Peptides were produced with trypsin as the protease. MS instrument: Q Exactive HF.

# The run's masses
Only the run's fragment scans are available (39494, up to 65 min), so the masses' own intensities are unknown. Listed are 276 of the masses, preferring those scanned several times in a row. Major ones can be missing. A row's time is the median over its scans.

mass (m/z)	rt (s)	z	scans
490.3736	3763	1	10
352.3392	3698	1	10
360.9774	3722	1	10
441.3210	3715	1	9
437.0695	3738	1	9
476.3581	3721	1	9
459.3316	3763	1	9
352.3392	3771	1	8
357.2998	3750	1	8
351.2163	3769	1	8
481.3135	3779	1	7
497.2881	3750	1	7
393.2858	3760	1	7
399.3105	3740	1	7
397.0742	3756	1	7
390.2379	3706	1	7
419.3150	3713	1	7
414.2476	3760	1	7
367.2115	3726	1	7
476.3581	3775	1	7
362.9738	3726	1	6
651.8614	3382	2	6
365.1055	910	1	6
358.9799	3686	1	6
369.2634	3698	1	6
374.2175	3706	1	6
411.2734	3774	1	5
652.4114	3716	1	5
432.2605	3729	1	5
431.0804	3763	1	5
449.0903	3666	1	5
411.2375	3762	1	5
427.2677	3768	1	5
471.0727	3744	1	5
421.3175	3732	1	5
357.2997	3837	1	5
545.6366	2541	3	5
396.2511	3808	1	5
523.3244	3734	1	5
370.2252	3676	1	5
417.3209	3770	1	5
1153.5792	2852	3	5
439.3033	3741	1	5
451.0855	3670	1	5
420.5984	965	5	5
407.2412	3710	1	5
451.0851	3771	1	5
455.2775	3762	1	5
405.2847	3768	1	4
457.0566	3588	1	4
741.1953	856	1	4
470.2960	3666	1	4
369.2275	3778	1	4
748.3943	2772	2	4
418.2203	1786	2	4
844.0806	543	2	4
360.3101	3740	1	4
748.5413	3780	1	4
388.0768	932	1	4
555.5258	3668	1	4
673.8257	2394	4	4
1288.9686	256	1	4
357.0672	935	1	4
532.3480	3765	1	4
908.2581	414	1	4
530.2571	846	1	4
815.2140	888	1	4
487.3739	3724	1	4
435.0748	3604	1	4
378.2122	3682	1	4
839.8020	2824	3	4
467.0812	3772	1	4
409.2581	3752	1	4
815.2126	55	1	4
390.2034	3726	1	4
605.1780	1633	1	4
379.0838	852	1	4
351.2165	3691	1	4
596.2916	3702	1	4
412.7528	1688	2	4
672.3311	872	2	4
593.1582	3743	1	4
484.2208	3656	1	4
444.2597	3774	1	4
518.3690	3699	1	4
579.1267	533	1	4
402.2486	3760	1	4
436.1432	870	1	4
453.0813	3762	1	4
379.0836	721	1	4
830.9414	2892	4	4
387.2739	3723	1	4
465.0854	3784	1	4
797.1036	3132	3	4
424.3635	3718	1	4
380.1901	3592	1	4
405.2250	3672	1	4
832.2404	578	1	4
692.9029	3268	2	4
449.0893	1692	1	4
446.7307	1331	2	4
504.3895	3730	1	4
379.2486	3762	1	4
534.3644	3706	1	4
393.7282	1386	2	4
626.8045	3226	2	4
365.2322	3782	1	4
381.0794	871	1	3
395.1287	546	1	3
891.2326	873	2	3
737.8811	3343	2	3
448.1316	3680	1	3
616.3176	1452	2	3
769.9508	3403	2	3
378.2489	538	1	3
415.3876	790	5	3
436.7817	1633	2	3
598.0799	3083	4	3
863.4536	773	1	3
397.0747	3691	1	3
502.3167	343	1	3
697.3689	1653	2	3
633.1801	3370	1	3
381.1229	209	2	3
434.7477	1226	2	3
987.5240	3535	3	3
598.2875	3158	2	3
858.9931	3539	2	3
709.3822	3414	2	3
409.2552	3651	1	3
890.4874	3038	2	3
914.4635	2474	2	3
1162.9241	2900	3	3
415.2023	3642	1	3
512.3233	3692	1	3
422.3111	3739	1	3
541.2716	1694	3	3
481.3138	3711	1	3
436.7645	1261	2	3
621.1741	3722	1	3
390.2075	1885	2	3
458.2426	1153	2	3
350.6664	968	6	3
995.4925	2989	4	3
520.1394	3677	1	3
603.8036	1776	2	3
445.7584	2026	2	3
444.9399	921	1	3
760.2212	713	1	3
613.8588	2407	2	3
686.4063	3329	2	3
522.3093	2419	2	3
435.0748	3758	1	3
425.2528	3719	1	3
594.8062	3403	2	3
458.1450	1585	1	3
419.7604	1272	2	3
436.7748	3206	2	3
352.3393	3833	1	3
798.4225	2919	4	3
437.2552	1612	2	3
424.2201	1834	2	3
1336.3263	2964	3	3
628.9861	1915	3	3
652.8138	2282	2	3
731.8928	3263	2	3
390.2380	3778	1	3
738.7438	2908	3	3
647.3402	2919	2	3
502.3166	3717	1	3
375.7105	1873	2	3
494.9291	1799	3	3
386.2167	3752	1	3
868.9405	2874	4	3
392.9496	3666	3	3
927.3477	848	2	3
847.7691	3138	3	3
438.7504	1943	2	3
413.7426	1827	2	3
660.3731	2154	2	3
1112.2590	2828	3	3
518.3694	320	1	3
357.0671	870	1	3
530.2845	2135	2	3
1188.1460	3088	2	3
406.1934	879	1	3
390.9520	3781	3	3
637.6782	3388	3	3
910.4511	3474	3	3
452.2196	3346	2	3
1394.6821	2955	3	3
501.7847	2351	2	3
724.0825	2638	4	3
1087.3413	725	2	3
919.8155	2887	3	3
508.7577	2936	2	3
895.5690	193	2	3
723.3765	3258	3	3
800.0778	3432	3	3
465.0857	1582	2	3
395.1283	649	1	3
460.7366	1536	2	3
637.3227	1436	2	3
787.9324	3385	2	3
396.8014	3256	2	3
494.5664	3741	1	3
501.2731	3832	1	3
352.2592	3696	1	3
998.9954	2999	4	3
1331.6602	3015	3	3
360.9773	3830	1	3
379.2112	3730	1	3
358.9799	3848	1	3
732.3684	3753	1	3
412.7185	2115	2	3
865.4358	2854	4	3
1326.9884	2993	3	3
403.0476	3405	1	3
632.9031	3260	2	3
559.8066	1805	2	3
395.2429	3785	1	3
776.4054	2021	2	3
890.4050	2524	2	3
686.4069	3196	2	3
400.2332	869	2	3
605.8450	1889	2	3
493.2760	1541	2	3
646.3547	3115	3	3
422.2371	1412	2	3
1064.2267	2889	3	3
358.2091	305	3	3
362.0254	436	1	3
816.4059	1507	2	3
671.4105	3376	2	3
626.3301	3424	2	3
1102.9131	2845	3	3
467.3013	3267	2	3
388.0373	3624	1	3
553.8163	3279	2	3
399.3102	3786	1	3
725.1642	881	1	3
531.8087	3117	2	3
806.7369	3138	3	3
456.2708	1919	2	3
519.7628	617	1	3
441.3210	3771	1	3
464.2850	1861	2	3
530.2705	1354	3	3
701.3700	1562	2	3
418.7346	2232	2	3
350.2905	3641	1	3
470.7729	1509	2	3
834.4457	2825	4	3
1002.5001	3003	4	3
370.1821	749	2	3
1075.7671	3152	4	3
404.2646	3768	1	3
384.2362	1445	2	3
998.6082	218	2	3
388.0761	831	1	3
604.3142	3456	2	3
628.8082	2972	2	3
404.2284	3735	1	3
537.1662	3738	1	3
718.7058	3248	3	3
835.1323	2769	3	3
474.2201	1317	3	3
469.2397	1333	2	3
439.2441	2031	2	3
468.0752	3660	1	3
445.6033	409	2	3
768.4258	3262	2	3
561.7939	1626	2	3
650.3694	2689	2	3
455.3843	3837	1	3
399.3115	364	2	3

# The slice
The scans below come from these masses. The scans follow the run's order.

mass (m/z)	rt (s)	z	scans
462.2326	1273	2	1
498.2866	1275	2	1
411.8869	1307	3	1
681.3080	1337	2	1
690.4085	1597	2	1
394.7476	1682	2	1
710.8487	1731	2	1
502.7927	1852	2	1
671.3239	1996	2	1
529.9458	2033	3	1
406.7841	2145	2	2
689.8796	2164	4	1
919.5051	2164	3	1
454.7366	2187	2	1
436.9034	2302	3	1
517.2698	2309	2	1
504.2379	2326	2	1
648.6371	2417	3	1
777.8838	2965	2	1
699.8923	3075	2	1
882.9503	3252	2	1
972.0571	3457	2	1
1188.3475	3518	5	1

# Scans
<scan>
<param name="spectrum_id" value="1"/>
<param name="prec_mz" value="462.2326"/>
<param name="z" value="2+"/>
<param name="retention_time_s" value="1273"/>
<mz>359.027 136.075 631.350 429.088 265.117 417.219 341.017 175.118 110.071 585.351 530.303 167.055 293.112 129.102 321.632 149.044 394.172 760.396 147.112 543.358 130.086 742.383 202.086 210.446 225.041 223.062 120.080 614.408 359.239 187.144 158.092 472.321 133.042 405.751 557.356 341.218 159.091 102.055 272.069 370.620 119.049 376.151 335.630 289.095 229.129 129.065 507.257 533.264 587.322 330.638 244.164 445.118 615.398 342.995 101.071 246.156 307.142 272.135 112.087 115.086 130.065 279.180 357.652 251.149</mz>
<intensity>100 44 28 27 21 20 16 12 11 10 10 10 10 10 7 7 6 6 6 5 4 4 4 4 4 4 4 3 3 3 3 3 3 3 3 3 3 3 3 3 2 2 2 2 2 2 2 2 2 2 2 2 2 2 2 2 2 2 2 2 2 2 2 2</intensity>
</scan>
Peak identities: y1 (175.118), y4 (417.219), y5 (530.303), y6 (631.350), y7 (760.396), b2 (293.112), y1-NH3 (158.092), y2-NH3 (272.135), y7-H2O (742.383), b3-H2O (376.151), a2 (265.117), immonium E (102.055), immonium R-NH3 (112.087), immonium Y (136.075)
Best candidate: YETLGANR - 99%

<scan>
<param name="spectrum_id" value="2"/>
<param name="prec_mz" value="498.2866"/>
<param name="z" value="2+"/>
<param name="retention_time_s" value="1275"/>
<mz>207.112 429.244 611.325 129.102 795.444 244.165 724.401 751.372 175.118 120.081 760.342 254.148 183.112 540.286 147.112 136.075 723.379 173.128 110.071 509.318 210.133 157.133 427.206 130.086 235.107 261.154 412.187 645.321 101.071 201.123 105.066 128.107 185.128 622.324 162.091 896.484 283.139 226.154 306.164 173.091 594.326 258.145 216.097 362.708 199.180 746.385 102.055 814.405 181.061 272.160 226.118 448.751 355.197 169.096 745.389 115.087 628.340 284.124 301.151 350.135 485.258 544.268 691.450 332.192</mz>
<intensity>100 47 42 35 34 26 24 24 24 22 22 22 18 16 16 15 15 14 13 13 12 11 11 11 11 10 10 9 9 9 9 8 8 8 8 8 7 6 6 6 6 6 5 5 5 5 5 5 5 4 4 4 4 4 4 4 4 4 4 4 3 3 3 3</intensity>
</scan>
Peak identities: y1 (175.118), y3 (427.206), y4 (540.286), y5 (611.325), y5++ (306.164), y6 (724.401), y6++ (362.708), y7 (795.444), y8 (896.484), y8++ (448.751), b2 (201.123), b3 (272.160), b2-H2O (183.112), b3-H2O (254.148), a2 (173.128), a3 (244.165), immonium H (110.071)
Best candidate: VTAIAIHDR - 99%
Probable second peptide in the scan: SFDTDPANK, charge 2, m/z 497.73; its peaks: y1 (147.112), b2 (235.107), y2 (261.154), y3 (332.192), b3 (350.135), y4 (429.244), y5 (544.268), y6 (645.321), y7 (760.342)

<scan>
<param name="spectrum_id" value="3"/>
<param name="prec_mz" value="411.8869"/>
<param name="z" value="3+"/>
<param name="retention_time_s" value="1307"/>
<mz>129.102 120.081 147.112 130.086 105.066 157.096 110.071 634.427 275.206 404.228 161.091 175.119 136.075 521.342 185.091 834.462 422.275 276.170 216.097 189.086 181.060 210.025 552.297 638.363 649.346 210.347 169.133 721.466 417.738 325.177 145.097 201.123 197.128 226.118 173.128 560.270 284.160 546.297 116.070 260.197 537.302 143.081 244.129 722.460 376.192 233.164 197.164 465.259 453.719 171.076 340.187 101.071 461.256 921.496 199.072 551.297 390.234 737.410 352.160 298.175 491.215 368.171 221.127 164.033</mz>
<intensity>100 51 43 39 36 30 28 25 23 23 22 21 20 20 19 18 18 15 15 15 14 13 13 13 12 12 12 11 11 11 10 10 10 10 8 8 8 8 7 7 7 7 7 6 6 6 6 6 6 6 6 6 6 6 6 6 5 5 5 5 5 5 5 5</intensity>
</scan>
Peak identities: y1 (147.112), y2 (275.206), y3 (390.234), y4 (537.302), y6 (737.410), y7 (834.462), y7++ (417.738), y8 (921.496), y8++ (461.256), y9+++ (340.187), b2 (216.097), y1-H2O (129.102), y1-NH3 (130.086), b2-NH3 (199.072), int(SPV) (284.160), int(PVT) (298.175), int(PVTFD) (560.270), immonium Q (101.071), immonium F (120.081)
Best candidate: SQPSPVTFDKK - 99%

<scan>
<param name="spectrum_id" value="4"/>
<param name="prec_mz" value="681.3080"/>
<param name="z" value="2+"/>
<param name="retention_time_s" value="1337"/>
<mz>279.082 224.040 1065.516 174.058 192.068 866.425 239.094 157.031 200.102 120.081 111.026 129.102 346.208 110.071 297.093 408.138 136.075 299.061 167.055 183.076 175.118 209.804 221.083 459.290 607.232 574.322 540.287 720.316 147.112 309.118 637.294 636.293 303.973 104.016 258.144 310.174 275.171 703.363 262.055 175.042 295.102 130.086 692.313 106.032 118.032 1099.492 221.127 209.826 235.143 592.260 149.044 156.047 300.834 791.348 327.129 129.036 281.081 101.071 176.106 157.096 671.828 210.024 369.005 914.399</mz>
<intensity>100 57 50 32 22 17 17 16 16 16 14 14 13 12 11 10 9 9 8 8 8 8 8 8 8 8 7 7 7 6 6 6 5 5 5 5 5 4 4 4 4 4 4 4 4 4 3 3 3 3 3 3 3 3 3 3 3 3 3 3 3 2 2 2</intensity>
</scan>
Peak identities: no assignments
Best candidate: unidentified

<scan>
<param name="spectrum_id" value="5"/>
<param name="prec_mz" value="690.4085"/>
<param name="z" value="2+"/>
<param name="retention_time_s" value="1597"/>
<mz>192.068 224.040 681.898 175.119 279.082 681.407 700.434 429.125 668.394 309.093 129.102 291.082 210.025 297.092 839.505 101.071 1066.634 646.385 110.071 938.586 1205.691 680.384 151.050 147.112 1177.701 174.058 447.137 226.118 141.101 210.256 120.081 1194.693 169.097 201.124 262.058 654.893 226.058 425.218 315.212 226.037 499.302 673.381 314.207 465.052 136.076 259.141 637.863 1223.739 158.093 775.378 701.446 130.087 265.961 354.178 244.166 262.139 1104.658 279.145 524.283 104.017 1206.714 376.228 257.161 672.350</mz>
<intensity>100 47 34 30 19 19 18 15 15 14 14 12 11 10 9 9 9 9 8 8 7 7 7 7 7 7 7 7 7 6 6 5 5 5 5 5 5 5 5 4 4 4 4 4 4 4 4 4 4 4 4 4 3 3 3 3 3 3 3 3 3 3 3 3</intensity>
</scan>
Peak identities: y1 (175.119), y6 (700.434), y11++ (654.893), b2 (169.097), b4 (425.218), b5 (524.283), b6 (680.384), b10 (1104.658), b11 (1205.691), y1-NH3 (158.093), y2-NH3 (259.141), y7-NH3 (839.505), y8-NH3 (938.586), y9-NH3 (1066.634), y10-NH3 (1194.693), y11-NH3++ (646.385), b3-H2O (279.145), a2 (141.101), a11 (1177.701), precursor-H2O++ (681.407), precursor-NH3++ (681.898), int(PQQ) (354.178), immonium Q (101.071)
Best candidate: APQQVRPLTLTR - 99%

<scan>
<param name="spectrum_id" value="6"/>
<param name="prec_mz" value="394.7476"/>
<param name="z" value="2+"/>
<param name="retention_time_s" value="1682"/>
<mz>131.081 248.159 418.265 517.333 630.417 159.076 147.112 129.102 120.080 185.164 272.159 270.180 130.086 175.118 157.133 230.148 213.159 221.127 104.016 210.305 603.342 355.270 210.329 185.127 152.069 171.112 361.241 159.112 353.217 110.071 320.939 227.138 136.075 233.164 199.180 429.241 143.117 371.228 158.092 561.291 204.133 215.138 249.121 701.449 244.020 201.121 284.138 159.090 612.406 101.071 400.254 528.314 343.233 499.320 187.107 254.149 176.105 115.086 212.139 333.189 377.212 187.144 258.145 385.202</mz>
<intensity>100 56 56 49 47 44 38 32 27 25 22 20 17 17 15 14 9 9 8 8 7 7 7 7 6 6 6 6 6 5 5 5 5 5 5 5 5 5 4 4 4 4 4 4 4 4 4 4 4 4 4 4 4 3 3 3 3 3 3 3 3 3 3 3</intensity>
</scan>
Peak identities: y1 (147.112), y2 (248.159), y3 (361.241), y4 (418.265), y5 (517.333), y6 (630.417), y7 (701.449), b2 (159.076), b3 (272.159), b4 (371.228), y1-H2O (129.102), y1-NH3 (130.086), y2-H2O (230.148), y3-H2O (343.233), y4-H2O (400.254), y4-NH3++ (201.121), y5-H2O (499.320), y6-H2O (612.406), b3-H2O (254.149), b4-H2O (353.217), a2 (131.081), int(GL-CO) (143.117), int(AL-CO) (157.133), int(GL) (171.112), int(AL) (185.127), int(LV-CO) (185.164), int(LT-CO) (187.144), int(LV) (213.159), int(LT) (215.138), int(LVG) (270.180)
Best candidate: SALVGLTK - 99%

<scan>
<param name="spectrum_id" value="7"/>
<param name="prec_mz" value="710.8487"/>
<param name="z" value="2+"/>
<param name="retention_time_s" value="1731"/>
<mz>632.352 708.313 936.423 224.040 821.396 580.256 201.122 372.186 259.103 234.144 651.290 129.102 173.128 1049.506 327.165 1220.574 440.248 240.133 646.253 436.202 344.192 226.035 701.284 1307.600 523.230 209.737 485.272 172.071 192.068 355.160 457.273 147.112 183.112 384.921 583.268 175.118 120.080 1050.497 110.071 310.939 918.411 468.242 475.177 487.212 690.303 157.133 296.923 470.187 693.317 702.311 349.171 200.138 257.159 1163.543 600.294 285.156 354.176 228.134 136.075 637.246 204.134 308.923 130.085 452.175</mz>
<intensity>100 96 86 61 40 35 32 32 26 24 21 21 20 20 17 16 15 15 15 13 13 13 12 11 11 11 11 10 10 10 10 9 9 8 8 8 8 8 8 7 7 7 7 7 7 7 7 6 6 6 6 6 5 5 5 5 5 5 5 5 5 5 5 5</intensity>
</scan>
Peak identities: y1 (147.112), y2 (234.144), y3 (349.171), y4 (436.202), y5 (523.230), y6 (580.256), y7 (651.290), y8 (708.313), y9 (821.396), y10 (936.423), y11 (1049.506), y12 (1163.543), y13 (1220.574), y14 (1307.600), b2 (201.122), b4 (372.186), b5 (485.272), b6 (600.294), y1-H2O (129.102), y1-NH3 (130.085), y8-H2O (690.303), y10-H2O (918.411), b2-H2O (183.112), b3-H2O (240.133), b4-H2O (354.176), b4-NH3 (355.160), b5-NH3 (468.242), b6-NH3 (583.268), a2 (173.128), a4 (344.192), a5 (457.273), int(GN) (172.071), int(NI-CO) (200.138), int(NI) (228.134), int(SGN) (259.103), int(GNI) (285.156)
Best candidate: LSGNIDLGAGSSDSK - 50%; or LSGNLDLGAGSSDSK - 50%

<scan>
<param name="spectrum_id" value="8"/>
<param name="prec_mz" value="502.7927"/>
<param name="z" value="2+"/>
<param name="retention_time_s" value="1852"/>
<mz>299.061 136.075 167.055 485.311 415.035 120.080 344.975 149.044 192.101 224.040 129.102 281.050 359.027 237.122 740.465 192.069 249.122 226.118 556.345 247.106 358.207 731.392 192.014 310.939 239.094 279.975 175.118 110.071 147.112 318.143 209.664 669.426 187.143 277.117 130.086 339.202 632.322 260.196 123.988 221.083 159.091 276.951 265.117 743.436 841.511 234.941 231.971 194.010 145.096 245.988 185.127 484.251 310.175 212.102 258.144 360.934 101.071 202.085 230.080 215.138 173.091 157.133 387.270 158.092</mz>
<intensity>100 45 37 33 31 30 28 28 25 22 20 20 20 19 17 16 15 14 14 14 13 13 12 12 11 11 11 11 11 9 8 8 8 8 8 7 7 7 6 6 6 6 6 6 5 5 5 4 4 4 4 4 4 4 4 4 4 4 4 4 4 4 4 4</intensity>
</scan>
Peak identities: y1 (147.112), y2 (260.196), y4 (485.311), y5 (556.345), y6 (669.426), y7 (740.465), y8 (841.511), b2 (265.117), y1-H2O (129.102), y1-NH3 (130.086), b2-H2O (247.106), b3-H2O (318.143), a2 (237.122), int(PQL) (339.202), immonium Q (101.071), immonium Y (136.075)
Best candidate: YTALAPQLK - 99%

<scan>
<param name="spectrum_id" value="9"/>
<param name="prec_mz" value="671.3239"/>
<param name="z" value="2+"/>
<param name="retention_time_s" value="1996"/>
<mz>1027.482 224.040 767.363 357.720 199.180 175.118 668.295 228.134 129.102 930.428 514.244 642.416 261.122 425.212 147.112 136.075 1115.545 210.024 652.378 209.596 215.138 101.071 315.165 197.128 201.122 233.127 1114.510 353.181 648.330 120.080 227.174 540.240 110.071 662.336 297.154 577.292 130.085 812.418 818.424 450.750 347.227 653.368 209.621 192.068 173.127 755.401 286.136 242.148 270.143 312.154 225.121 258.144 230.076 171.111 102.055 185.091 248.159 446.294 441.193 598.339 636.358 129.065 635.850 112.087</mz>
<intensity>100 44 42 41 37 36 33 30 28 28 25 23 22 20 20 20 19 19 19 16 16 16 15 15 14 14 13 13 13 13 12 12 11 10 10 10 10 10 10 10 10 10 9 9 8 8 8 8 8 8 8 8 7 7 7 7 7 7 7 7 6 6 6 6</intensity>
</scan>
Peak identities: y1 (175.118), y3 (425.212), y4 (540.240), y5 (668.295), y6 (767.363), y7 (930.428), y8 (1027.482), y8++ (514.244), y9 (1114.510), b3 (228.134), b4 (315.165), b4-H2O (297.154), int(GLS) (258.144), immonium Q (101.071), immonium R-NH3 (112.087), immonium Y (136.075)
Best candidate: GGLSPYVQDSYR - 99%

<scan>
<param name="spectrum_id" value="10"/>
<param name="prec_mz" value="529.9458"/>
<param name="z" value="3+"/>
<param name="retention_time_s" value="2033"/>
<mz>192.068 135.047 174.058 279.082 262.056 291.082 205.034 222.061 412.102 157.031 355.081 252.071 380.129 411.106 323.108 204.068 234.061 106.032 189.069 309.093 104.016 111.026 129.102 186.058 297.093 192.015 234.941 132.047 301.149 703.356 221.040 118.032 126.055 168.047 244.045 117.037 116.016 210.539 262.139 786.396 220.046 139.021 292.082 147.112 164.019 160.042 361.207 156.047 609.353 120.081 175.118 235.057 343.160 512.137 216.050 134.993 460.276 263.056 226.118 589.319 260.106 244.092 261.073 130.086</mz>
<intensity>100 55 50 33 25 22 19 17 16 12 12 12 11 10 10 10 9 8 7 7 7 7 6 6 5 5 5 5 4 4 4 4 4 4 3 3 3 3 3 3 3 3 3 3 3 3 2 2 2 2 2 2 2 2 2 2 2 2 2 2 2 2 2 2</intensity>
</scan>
Peak identities: y1 (147.112), y2 (262.139), y3 (361.207), y4 (460.276), y5 (589.319), y6 (703.356), b3 (301.149), b8 (786.396), y1-H2O (129.102), y1-NH3 (130.086)
Best candidate: GKDLGSLDVNEVVDK - 90%

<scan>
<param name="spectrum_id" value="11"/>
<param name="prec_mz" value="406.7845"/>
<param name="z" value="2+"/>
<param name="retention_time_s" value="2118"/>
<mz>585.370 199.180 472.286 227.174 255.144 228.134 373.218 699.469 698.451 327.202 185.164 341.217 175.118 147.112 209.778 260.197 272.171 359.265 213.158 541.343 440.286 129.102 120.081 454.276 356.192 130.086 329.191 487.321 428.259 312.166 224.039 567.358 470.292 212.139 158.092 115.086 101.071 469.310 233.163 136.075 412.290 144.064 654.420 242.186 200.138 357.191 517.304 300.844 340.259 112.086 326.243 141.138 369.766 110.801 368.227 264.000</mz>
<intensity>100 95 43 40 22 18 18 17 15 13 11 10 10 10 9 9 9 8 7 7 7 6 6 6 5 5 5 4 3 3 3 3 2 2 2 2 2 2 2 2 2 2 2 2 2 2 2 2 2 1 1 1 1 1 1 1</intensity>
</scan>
Peak identities: y1 (147.112), y2 (260.197), y3 (359.265), y4 (487.321), y6 (699.469), b2 (227.174), b3 (326.243), y1-H2O (129.102), y1-NH3 (130.086), y2-H2O (242.186), y4-H2O (469.310), y4-NH3 (470.292), a2 (199.180), int(VQV) (327.202), int(LVQ) (341.217), int(LVQV) (440.286), immonium Q (101.071)
Best candidate: ILVQVLK - 90%

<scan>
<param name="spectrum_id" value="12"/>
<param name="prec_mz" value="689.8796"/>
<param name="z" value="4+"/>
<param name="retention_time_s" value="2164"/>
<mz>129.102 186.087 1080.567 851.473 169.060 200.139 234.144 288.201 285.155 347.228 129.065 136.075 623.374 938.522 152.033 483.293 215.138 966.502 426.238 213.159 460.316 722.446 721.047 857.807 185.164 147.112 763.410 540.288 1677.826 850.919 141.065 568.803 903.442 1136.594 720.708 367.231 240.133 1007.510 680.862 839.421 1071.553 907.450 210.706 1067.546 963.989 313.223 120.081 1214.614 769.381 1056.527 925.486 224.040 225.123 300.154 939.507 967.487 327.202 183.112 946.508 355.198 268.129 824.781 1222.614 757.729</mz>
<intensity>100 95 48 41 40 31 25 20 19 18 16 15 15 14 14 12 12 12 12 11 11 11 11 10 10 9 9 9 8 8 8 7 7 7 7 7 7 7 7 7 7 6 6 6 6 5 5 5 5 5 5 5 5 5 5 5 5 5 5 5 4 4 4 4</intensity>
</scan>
Peak identities: y1 (147.112), y2 (234.144), y3 (347.228), y4 (460.316), y5 (623.374), y6 (722.446), y7 (851.473), y8 (938.522), y9 (1067.546), y10 (1214.614), y14 (1677.826), y14++ (839.421), y19++ (1080.567), y19+++ (720.708), y20+++ (763.410), y22+++ (824.781), y23+++ (857.807), b2 (186.087), b3 (285.155), y1-H2O (129.102), y19-H2O++ (1071.553), b2-NH3 (169.060), b3-NH3 (268.129), int(VL-CO) (185.164), int(AK) (200.139), int(VL) (213.159), int(LAK) (313.223), int(PGSI) (355.198), int(PGSIK) (483.293), immonium F (120.081), immonium Y (136.075), y19+++ iso1 (721.047)
Best candidate: GQVLAKPGSIKPHTQFESEVYILSK - 99%

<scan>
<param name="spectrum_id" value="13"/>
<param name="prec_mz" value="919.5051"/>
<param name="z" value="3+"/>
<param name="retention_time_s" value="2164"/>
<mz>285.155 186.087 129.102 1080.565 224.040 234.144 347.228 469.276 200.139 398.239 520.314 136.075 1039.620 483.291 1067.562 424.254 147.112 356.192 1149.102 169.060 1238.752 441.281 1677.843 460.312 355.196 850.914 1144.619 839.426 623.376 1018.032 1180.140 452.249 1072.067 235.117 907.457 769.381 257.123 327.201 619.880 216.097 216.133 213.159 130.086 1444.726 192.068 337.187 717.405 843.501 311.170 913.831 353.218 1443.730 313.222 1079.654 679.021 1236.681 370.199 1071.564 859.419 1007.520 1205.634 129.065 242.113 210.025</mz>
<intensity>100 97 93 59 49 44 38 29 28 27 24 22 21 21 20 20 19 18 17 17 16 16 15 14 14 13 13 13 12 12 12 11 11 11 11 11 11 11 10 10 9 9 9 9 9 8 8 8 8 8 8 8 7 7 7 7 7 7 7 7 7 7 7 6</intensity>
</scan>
Same neutral mass as scan 12, at another charge and at about the same time. Recurring here: scan 12's y2, y3, y4, y5, y9, y14, y14++ and y19++.
Peak identities: y1 (147.112), y2 (234.144), y3 (347.228), y4 (460.312), y5 (623.376), y9 (1067.562), y12 (1443.730), y14 (1677.843), y14++ (839.426), y19++ (1080.565), y20++ (1144.619), y21++ (1180.140), y22++ (1236.681), b2 (186.087), b3 (285.155), b4 (398.239), b5 (469.276), b11 (1079.654), b19++ (1018.032), b21++ (1149.102), b22++ (1205.634), y1-H2O (129.102), y1-NH3 (130.086), y2-H2O (216.133), y19-H2O++ (1071.564), b2-NH3 (169.060), b5-NH3 (452.249), a5 (441.281), precursor-NH3+++ (913.831), int(AK) (200.139), int(VL) (213.159), int(PH) (235.117), int(PGS) (242.113), int(LAK) (313.222), int(PGSI) (355.196), int(PGSIK) (483.291), immonium Y (136.075), y19-H2O++ iso1 (1072.067), y12 iso1 (1444.726)
Best candidate: GQVLAKPGSIKPHTQFESEVYILSK - 99%

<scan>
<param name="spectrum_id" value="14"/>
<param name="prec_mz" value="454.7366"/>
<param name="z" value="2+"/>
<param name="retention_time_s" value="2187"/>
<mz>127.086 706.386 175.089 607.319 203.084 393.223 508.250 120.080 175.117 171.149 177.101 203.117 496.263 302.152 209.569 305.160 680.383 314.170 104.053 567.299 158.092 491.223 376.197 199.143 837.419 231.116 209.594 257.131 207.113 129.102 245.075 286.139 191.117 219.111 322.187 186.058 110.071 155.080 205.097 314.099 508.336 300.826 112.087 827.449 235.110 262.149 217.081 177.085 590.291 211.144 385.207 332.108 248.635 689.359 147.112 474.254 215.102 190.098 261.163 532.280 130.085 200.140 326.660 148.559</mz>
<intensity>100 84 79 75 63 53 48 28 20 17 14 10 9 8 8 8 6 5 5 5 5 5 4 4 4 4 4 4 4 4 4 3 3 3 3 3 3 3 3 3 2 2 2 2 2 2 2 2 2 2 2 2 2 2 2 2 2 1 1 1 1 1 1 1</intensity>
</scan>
Peak identities: y1 (175.117), y2 (322.187), y3 (393.223), y4 (508.250), y5 (607.319), y6 (706.386), y7 (837.419), b2 (203.084), b3 (302.152), y1-NH3 (158.092), y2-NH3 (305.160), y3-NH3 (376.197), y4-NH3 (491.223), y5-NH3 (590.291), y6-NH3 (689.359), a2 (175.089), int(VV-CO) (171.149), int(AF-CO) (191.117), int(VV) (199.143), int(VD) (215.102), int(AF) (219.111), int(MV) (231.116), int(VDA) (286.139), int(VVD) (314.170), int(VVDA) (385.207), immonium M (104.053), immonium R-NH3 (112.087), immonium F (120.080)
Best candidate: AMVVDAFR - 99%
Probable second peptide in the scan: GFDESFLAPHSR, charge 3, m/z 454.89; its peaks: b2 (205.097), y2 (262.149), y4 (496.263), y5 (567.299), y6 (680.383), y7 (827.449)

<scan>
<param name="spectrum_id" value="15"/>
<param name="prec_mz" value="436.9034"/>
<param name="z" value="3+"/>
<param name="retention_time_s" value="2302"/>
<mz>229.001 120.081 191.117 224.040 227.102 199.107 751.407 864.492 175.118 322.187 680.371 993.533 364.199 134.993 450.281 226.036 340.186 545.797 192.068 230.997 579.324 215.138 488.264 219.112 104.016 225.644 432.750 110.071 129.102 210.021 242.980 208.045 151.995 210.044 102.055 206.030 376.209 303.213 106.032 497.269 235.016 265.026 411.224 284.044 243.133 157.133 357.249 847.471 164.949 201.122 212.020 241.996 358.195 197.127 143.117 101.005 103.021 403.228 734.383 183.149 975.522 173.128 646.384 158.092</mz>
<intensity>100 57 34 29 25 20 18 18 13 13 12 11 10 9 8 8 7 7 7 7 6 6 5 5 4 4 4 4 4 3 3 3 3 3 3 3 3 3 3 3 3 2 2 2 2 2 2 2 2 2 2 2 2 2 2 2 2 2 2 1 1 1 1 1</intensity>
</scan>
Peak identities: y1 (175.118), y6 (751.407), y6++ (376.209), y7 (864.492), y7++ (432.750), y8 (993.533), y8++ (497.269), b2 (201.122), y1-NH3 (158.092), y6-NH3 (734.383), y7-NH3 (847.471), y8-H2O (975.522), y8-H2O++ (488.264), a2 (173.128), immonium E (102.055)
Best candidate: ISDELPERPPR - 65%

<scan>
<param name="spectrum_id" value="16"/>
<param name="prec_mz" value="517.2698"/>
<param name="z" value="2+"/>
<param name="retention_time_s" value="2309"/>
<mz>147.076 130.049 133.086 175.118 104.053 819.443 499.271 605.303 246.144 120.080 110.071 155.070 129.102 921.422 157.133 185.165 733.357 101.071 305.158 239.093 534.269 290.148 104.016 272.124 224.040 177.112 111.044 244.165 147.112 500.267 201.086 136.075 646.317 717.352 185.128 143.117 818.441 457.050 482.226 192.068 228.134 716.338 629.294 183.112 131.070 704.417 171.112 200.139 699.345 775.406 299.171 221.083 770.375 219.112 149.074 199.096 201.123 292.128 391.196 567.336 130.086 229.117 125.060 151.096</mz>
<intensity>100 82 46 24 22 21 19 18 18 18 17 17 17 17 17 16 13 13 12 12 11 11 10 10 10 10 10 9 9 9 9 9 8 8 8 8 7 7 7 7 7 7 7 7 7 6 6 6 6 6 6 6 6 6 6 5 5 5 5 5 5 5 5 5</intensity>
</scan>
Peak identities: y1 (147.076), y2 (246.144), b2 (228.134), b3 (299.171), b6 (646.317), b7 (717.352), y1-NH3 (130.049), y2-NH3 (229.117), b5-NH3 (482.226), b6-NH3 (629.294), b7-H2O (699.345), b8-H2O (770.375), a1 (101.071), a2 (200.139), int(AEA) (272.124), int(AFA) (290.148), immonium F (120.080)
Best candidate: QVAEAFAAVQ - 99%

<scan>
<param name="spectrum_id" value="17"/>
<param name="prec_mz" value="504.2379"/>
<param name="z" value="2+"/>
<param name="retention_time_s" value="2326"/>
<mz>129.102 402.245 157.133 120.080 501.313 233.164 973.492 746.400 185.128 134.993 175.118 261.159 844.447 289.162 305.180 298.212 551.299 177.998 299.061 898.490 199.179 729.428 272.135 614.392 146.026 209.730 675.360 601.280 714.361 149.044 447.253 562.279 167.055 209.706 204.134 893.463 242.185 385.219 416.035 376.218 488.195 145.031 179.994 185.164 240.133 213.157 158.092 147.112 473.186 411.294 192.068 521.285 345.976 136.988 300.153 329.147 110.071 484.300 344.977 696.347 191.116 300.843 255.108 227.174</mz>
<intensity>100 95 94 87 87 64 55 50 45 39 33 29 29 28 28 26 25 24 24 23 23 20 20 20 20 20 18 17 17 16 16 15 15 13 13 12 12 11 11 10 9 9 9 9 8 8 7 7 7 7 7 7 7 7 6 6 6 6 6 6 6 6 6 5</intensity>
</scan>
Peak identities: no assignments
Best candidate: not identified
Seems to contain ions of: ALLLKEDDIVINR, charge 3, m/z 504.63; its peaks: y1 (175.118), b2 (185.128), y2 (289.162), b3 (298.212), y3 (402.245), b4 (411.294), y4 (501.313), y6 (729.428), y7 (844.447), b8 (898.490), y8 (973.492)

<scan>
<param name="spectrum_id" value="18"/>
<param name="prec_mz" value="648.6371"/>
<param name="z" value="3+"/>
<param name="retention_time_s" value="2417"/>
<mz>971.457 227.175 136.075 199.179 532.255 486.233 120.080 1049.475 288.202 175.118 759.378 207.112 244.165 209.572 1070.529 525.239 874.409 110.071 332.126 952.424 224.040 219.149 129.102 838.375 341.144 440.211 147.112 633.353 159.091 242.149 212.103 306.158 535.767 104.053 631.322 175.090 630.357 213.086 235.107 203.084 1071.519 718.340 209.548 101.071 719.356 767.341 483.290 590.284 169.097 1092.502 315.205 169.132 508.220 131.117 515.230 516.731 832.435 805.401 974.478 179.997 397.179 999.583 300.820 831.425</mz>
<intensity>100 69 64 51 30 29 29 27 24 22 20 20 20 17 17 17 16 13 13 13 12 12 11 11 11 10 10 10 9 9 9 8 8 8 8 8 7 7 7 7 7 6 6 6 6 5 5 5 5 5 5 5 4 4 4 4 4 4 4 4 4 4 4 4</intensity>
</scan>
Peak identities: y1 (147.112), y2 (244.165), y3 (315.205), y5 (483.290), y5++ (242.149), b2 (235.107), y1-H2O (129.102), a2 (207.112), immonium H (110.071), immonium F (120.080), immonium Y (136.075)
Best candidate: YATDFSHFDYVNPAAPK via the M+1 peak - 80%

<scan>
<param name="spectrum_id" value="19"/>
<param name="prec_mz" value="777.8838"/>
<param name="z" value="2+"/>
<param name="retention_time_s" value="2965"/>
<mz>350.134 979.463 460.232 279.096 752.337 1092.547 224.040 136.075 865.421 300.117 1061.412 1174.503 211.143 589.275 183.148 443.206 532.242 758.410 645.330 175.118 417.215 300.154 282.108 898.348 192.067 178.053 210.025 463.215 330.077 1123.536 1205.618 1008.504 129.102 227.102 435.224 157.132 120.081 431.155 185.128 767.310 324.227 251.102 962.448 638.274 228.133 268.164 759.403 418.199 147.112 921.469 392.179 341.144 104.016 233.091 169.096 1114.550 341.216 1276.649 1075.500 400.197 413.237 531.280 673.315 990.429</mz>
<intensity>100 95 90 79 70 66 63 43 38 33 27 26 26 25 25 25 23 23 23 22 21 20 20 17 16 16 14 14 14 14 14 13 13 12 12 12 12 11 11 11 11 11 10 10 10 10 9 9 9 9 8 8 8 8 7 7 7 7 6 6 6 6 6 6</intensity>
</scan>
Peak identities: y1 (175.118), y4 (460.232), y5 (589.275), y6 (752.337), y7 (865.421), y8 (979.463), y9 (1092.547), b2 (279.096), b3 (350.134), b4 (463.215), y4-NH3 (443.206), b6-NH3 (673.315), a2 (251.102), a4 (435.224), int(AL-CO) (157.132), int(AL) (185.128), int(EP) (227.102), int(LN) (228.133), int(DAL) (300.154), int(LLN) (341.216), int(DALL) (413.237), immonium Y (136.075)
Best candidate: YDALLNLYEPGMR - 99%

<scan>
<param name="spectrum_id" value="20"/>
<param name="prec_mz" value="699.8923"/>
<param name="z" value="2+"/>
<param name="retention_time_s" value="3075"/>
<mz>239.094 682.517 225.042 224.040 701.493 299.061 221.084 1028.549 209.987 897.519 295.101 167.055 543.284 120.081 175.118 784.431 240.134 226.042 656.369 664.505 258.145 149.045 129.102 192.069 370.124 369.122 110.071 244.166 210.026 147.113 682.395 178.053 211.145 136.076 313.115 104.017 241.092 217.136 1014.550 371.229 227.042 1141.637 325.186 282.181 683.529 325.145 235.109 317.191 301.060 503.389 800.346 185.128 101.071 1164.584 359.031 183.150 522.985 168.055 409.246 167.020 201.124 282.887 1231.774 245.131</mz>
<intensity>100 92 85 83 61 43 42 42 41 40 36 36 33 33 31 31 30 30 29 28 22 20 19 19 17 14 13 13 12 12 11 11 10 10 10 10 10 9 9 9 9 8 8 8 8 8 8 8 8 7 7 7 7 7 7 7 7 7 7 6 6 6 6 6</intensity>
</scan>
Peak identities: y1 (175.118), y3 (317.191), y5 (543.284), y6 (656.369), y7 (784.431), y8 (897.519), y9 (1028.549), y10 (1141.637), b3 (258.145), b4 (371.229), b3-H2O (240.134), immonium Q (101.071)
Best candidate: GSLLMLQLPEAAR - 99%

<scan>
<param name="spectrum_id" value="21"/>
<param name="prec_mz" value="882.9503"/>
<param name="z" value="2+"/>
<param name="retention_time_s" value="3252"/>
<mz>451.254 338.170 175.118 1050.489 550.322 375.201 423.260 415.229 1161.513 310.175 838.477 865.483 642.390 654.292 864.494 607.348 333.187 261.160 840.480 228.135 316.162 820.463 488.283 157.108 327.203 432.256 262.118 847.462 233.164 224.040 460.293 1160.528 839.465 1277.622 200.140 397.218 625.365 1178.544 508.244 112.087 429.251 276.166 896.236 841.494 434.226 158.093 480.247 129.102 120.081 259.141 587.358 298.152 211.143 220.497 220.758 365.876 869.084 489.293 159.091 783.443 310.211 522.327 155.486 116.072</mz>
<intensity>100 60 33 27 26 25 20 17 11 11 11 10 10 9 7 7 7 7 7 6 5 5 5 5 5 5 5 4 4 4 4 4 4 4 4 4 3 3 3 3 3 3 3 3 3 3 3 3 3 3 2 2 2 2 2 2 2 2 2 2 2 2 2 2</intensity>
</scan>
Peak identities: y4 (480.247), y5 (654.292), y9 (1050.489), y10 (1178.544), y11 (1277.622), b2 (261.160), b3 (375.201), b4 (488.283), b5 (587.358), y1-H2O (129.102), y10-H2O (1160.528), y10-NH3 (1161.513), a2 (233.164), a4 (460.293), immonium F (120.081)
Best candidate: LFNLVQPDLAC[+71.0371]FGEK - 90%

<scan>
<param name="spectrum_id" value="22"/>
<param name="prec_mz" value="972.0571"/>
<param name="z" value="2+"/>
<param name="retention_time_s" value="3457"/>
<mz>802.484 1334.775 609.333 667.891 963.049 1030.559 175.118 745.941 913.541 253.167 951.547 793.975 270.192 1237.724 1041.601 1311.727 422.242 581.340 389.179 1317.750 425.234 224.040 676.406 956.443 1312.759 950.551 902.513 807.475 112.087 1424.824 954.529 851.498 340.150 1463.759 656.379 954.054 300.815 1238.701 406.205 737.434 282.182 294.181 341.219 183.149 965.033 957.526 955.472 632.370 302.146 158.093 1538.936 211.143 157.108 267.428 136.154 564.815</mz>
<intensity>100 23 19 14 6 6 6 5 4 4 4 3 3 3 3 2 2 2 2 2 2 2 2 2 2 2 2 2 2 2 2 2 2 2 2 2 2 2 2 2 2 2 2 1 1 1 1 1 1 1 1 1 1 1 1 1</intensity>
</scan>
Peak identities: y1 (175.118), y4 (406.205), y6 (632.370), y9 (913.541), y10 (1041.601), y12 (1237.724), y13 (1334.775), y13++ (667.891), y14++ (745.941), y15++ (802.484), b3 (340.150), b5 (609.333), b8 (902.513), b9 (1030.559), b12 (1311.727), b13 (1424.824), y1-H2O (157.108), y1-NH3 (158.093), y3-NH3 (302.146), y4-NH3 (389.179), y13-NH3 (1317.750), y14-NH3++ (737.434), y15-NH3++ (793.975), a5 (581.340), precursor-H2O++ (963.049), int(PL-CO) (183.149), int(PL) (211.143), int(IR) (270.192), int(PLA) (282.182), int(PPV) (294.181), int(PPVQ) (422.242), immonium R-NH3 (112.087)
Best candidate: (pyro)-QLDIRPPVQPLALLSGSR - 99%

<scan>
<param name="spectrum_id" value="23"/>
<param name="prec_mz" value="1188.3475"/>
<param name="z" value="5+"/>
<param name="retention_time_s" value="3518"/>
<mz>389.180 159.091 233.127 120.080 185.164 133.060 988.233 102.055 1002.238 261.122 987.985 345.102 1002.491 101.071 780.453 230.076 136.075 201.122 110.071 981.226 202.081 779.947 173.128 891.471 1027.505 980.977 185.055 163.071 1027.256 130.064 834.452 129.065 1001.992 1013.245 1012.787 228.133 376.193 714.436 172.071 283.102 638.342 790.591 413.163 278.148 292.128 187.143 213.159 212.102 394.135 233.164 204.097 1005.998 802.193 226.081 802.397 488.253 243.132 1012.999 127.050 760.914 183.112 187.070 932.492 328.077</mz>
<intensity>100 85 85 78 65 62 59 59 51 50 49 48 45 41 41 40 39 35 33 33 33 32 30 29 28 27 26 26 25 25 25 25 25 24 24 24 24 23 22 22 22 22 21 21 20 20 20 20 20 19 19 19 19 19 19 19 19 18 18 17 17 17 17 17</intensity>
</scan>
Peak identities: no assignments
Best candidate: no confident match

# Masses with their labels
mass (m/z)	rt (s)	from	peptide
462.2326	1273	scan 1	YETLGANR
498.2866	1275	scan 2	VTAIAIHDR
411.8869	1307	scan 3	SQPSPVTFDKK
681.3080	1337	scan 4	not assigned
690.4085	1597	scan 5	APQQVRPLTLTR
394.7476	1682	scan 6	SALVGLTK
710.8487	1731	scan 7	LSGNIDLGAGSSDSK (I or L uncertain)
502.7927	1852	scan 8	YTALAPQLK
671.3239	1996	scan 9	GGLSPYVQDSYR
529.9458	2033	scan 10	GKDLGSLDVNEVVDK
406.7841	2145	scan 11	ILVQVLK
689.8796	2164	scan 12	GQVLAKPGSIKPHTQFESEVYILSK
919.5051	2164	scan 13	GQVLAKPGSIKPHTQFESEVYILSK
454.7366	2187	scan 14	AMVVDAFR
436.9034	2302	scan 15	ISDELPERPPR (uncertain)
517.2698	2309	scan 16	QVAEAFAAVQ
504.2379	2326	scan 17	not assigned
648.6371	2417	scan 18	YATDFSHFDYVNPAAPK via the M+1 peak (uncertain)
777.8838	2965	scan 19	YDALLNLYEPGMR
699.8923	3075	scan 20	GSLLMLQLPEAAR
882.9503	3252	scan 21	LFNLVQPDLAC[+71.0371]FGEK
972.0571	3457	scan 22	(pyro)-QLDIRPPVQPLALLSGSR
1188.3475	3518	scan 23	not assigned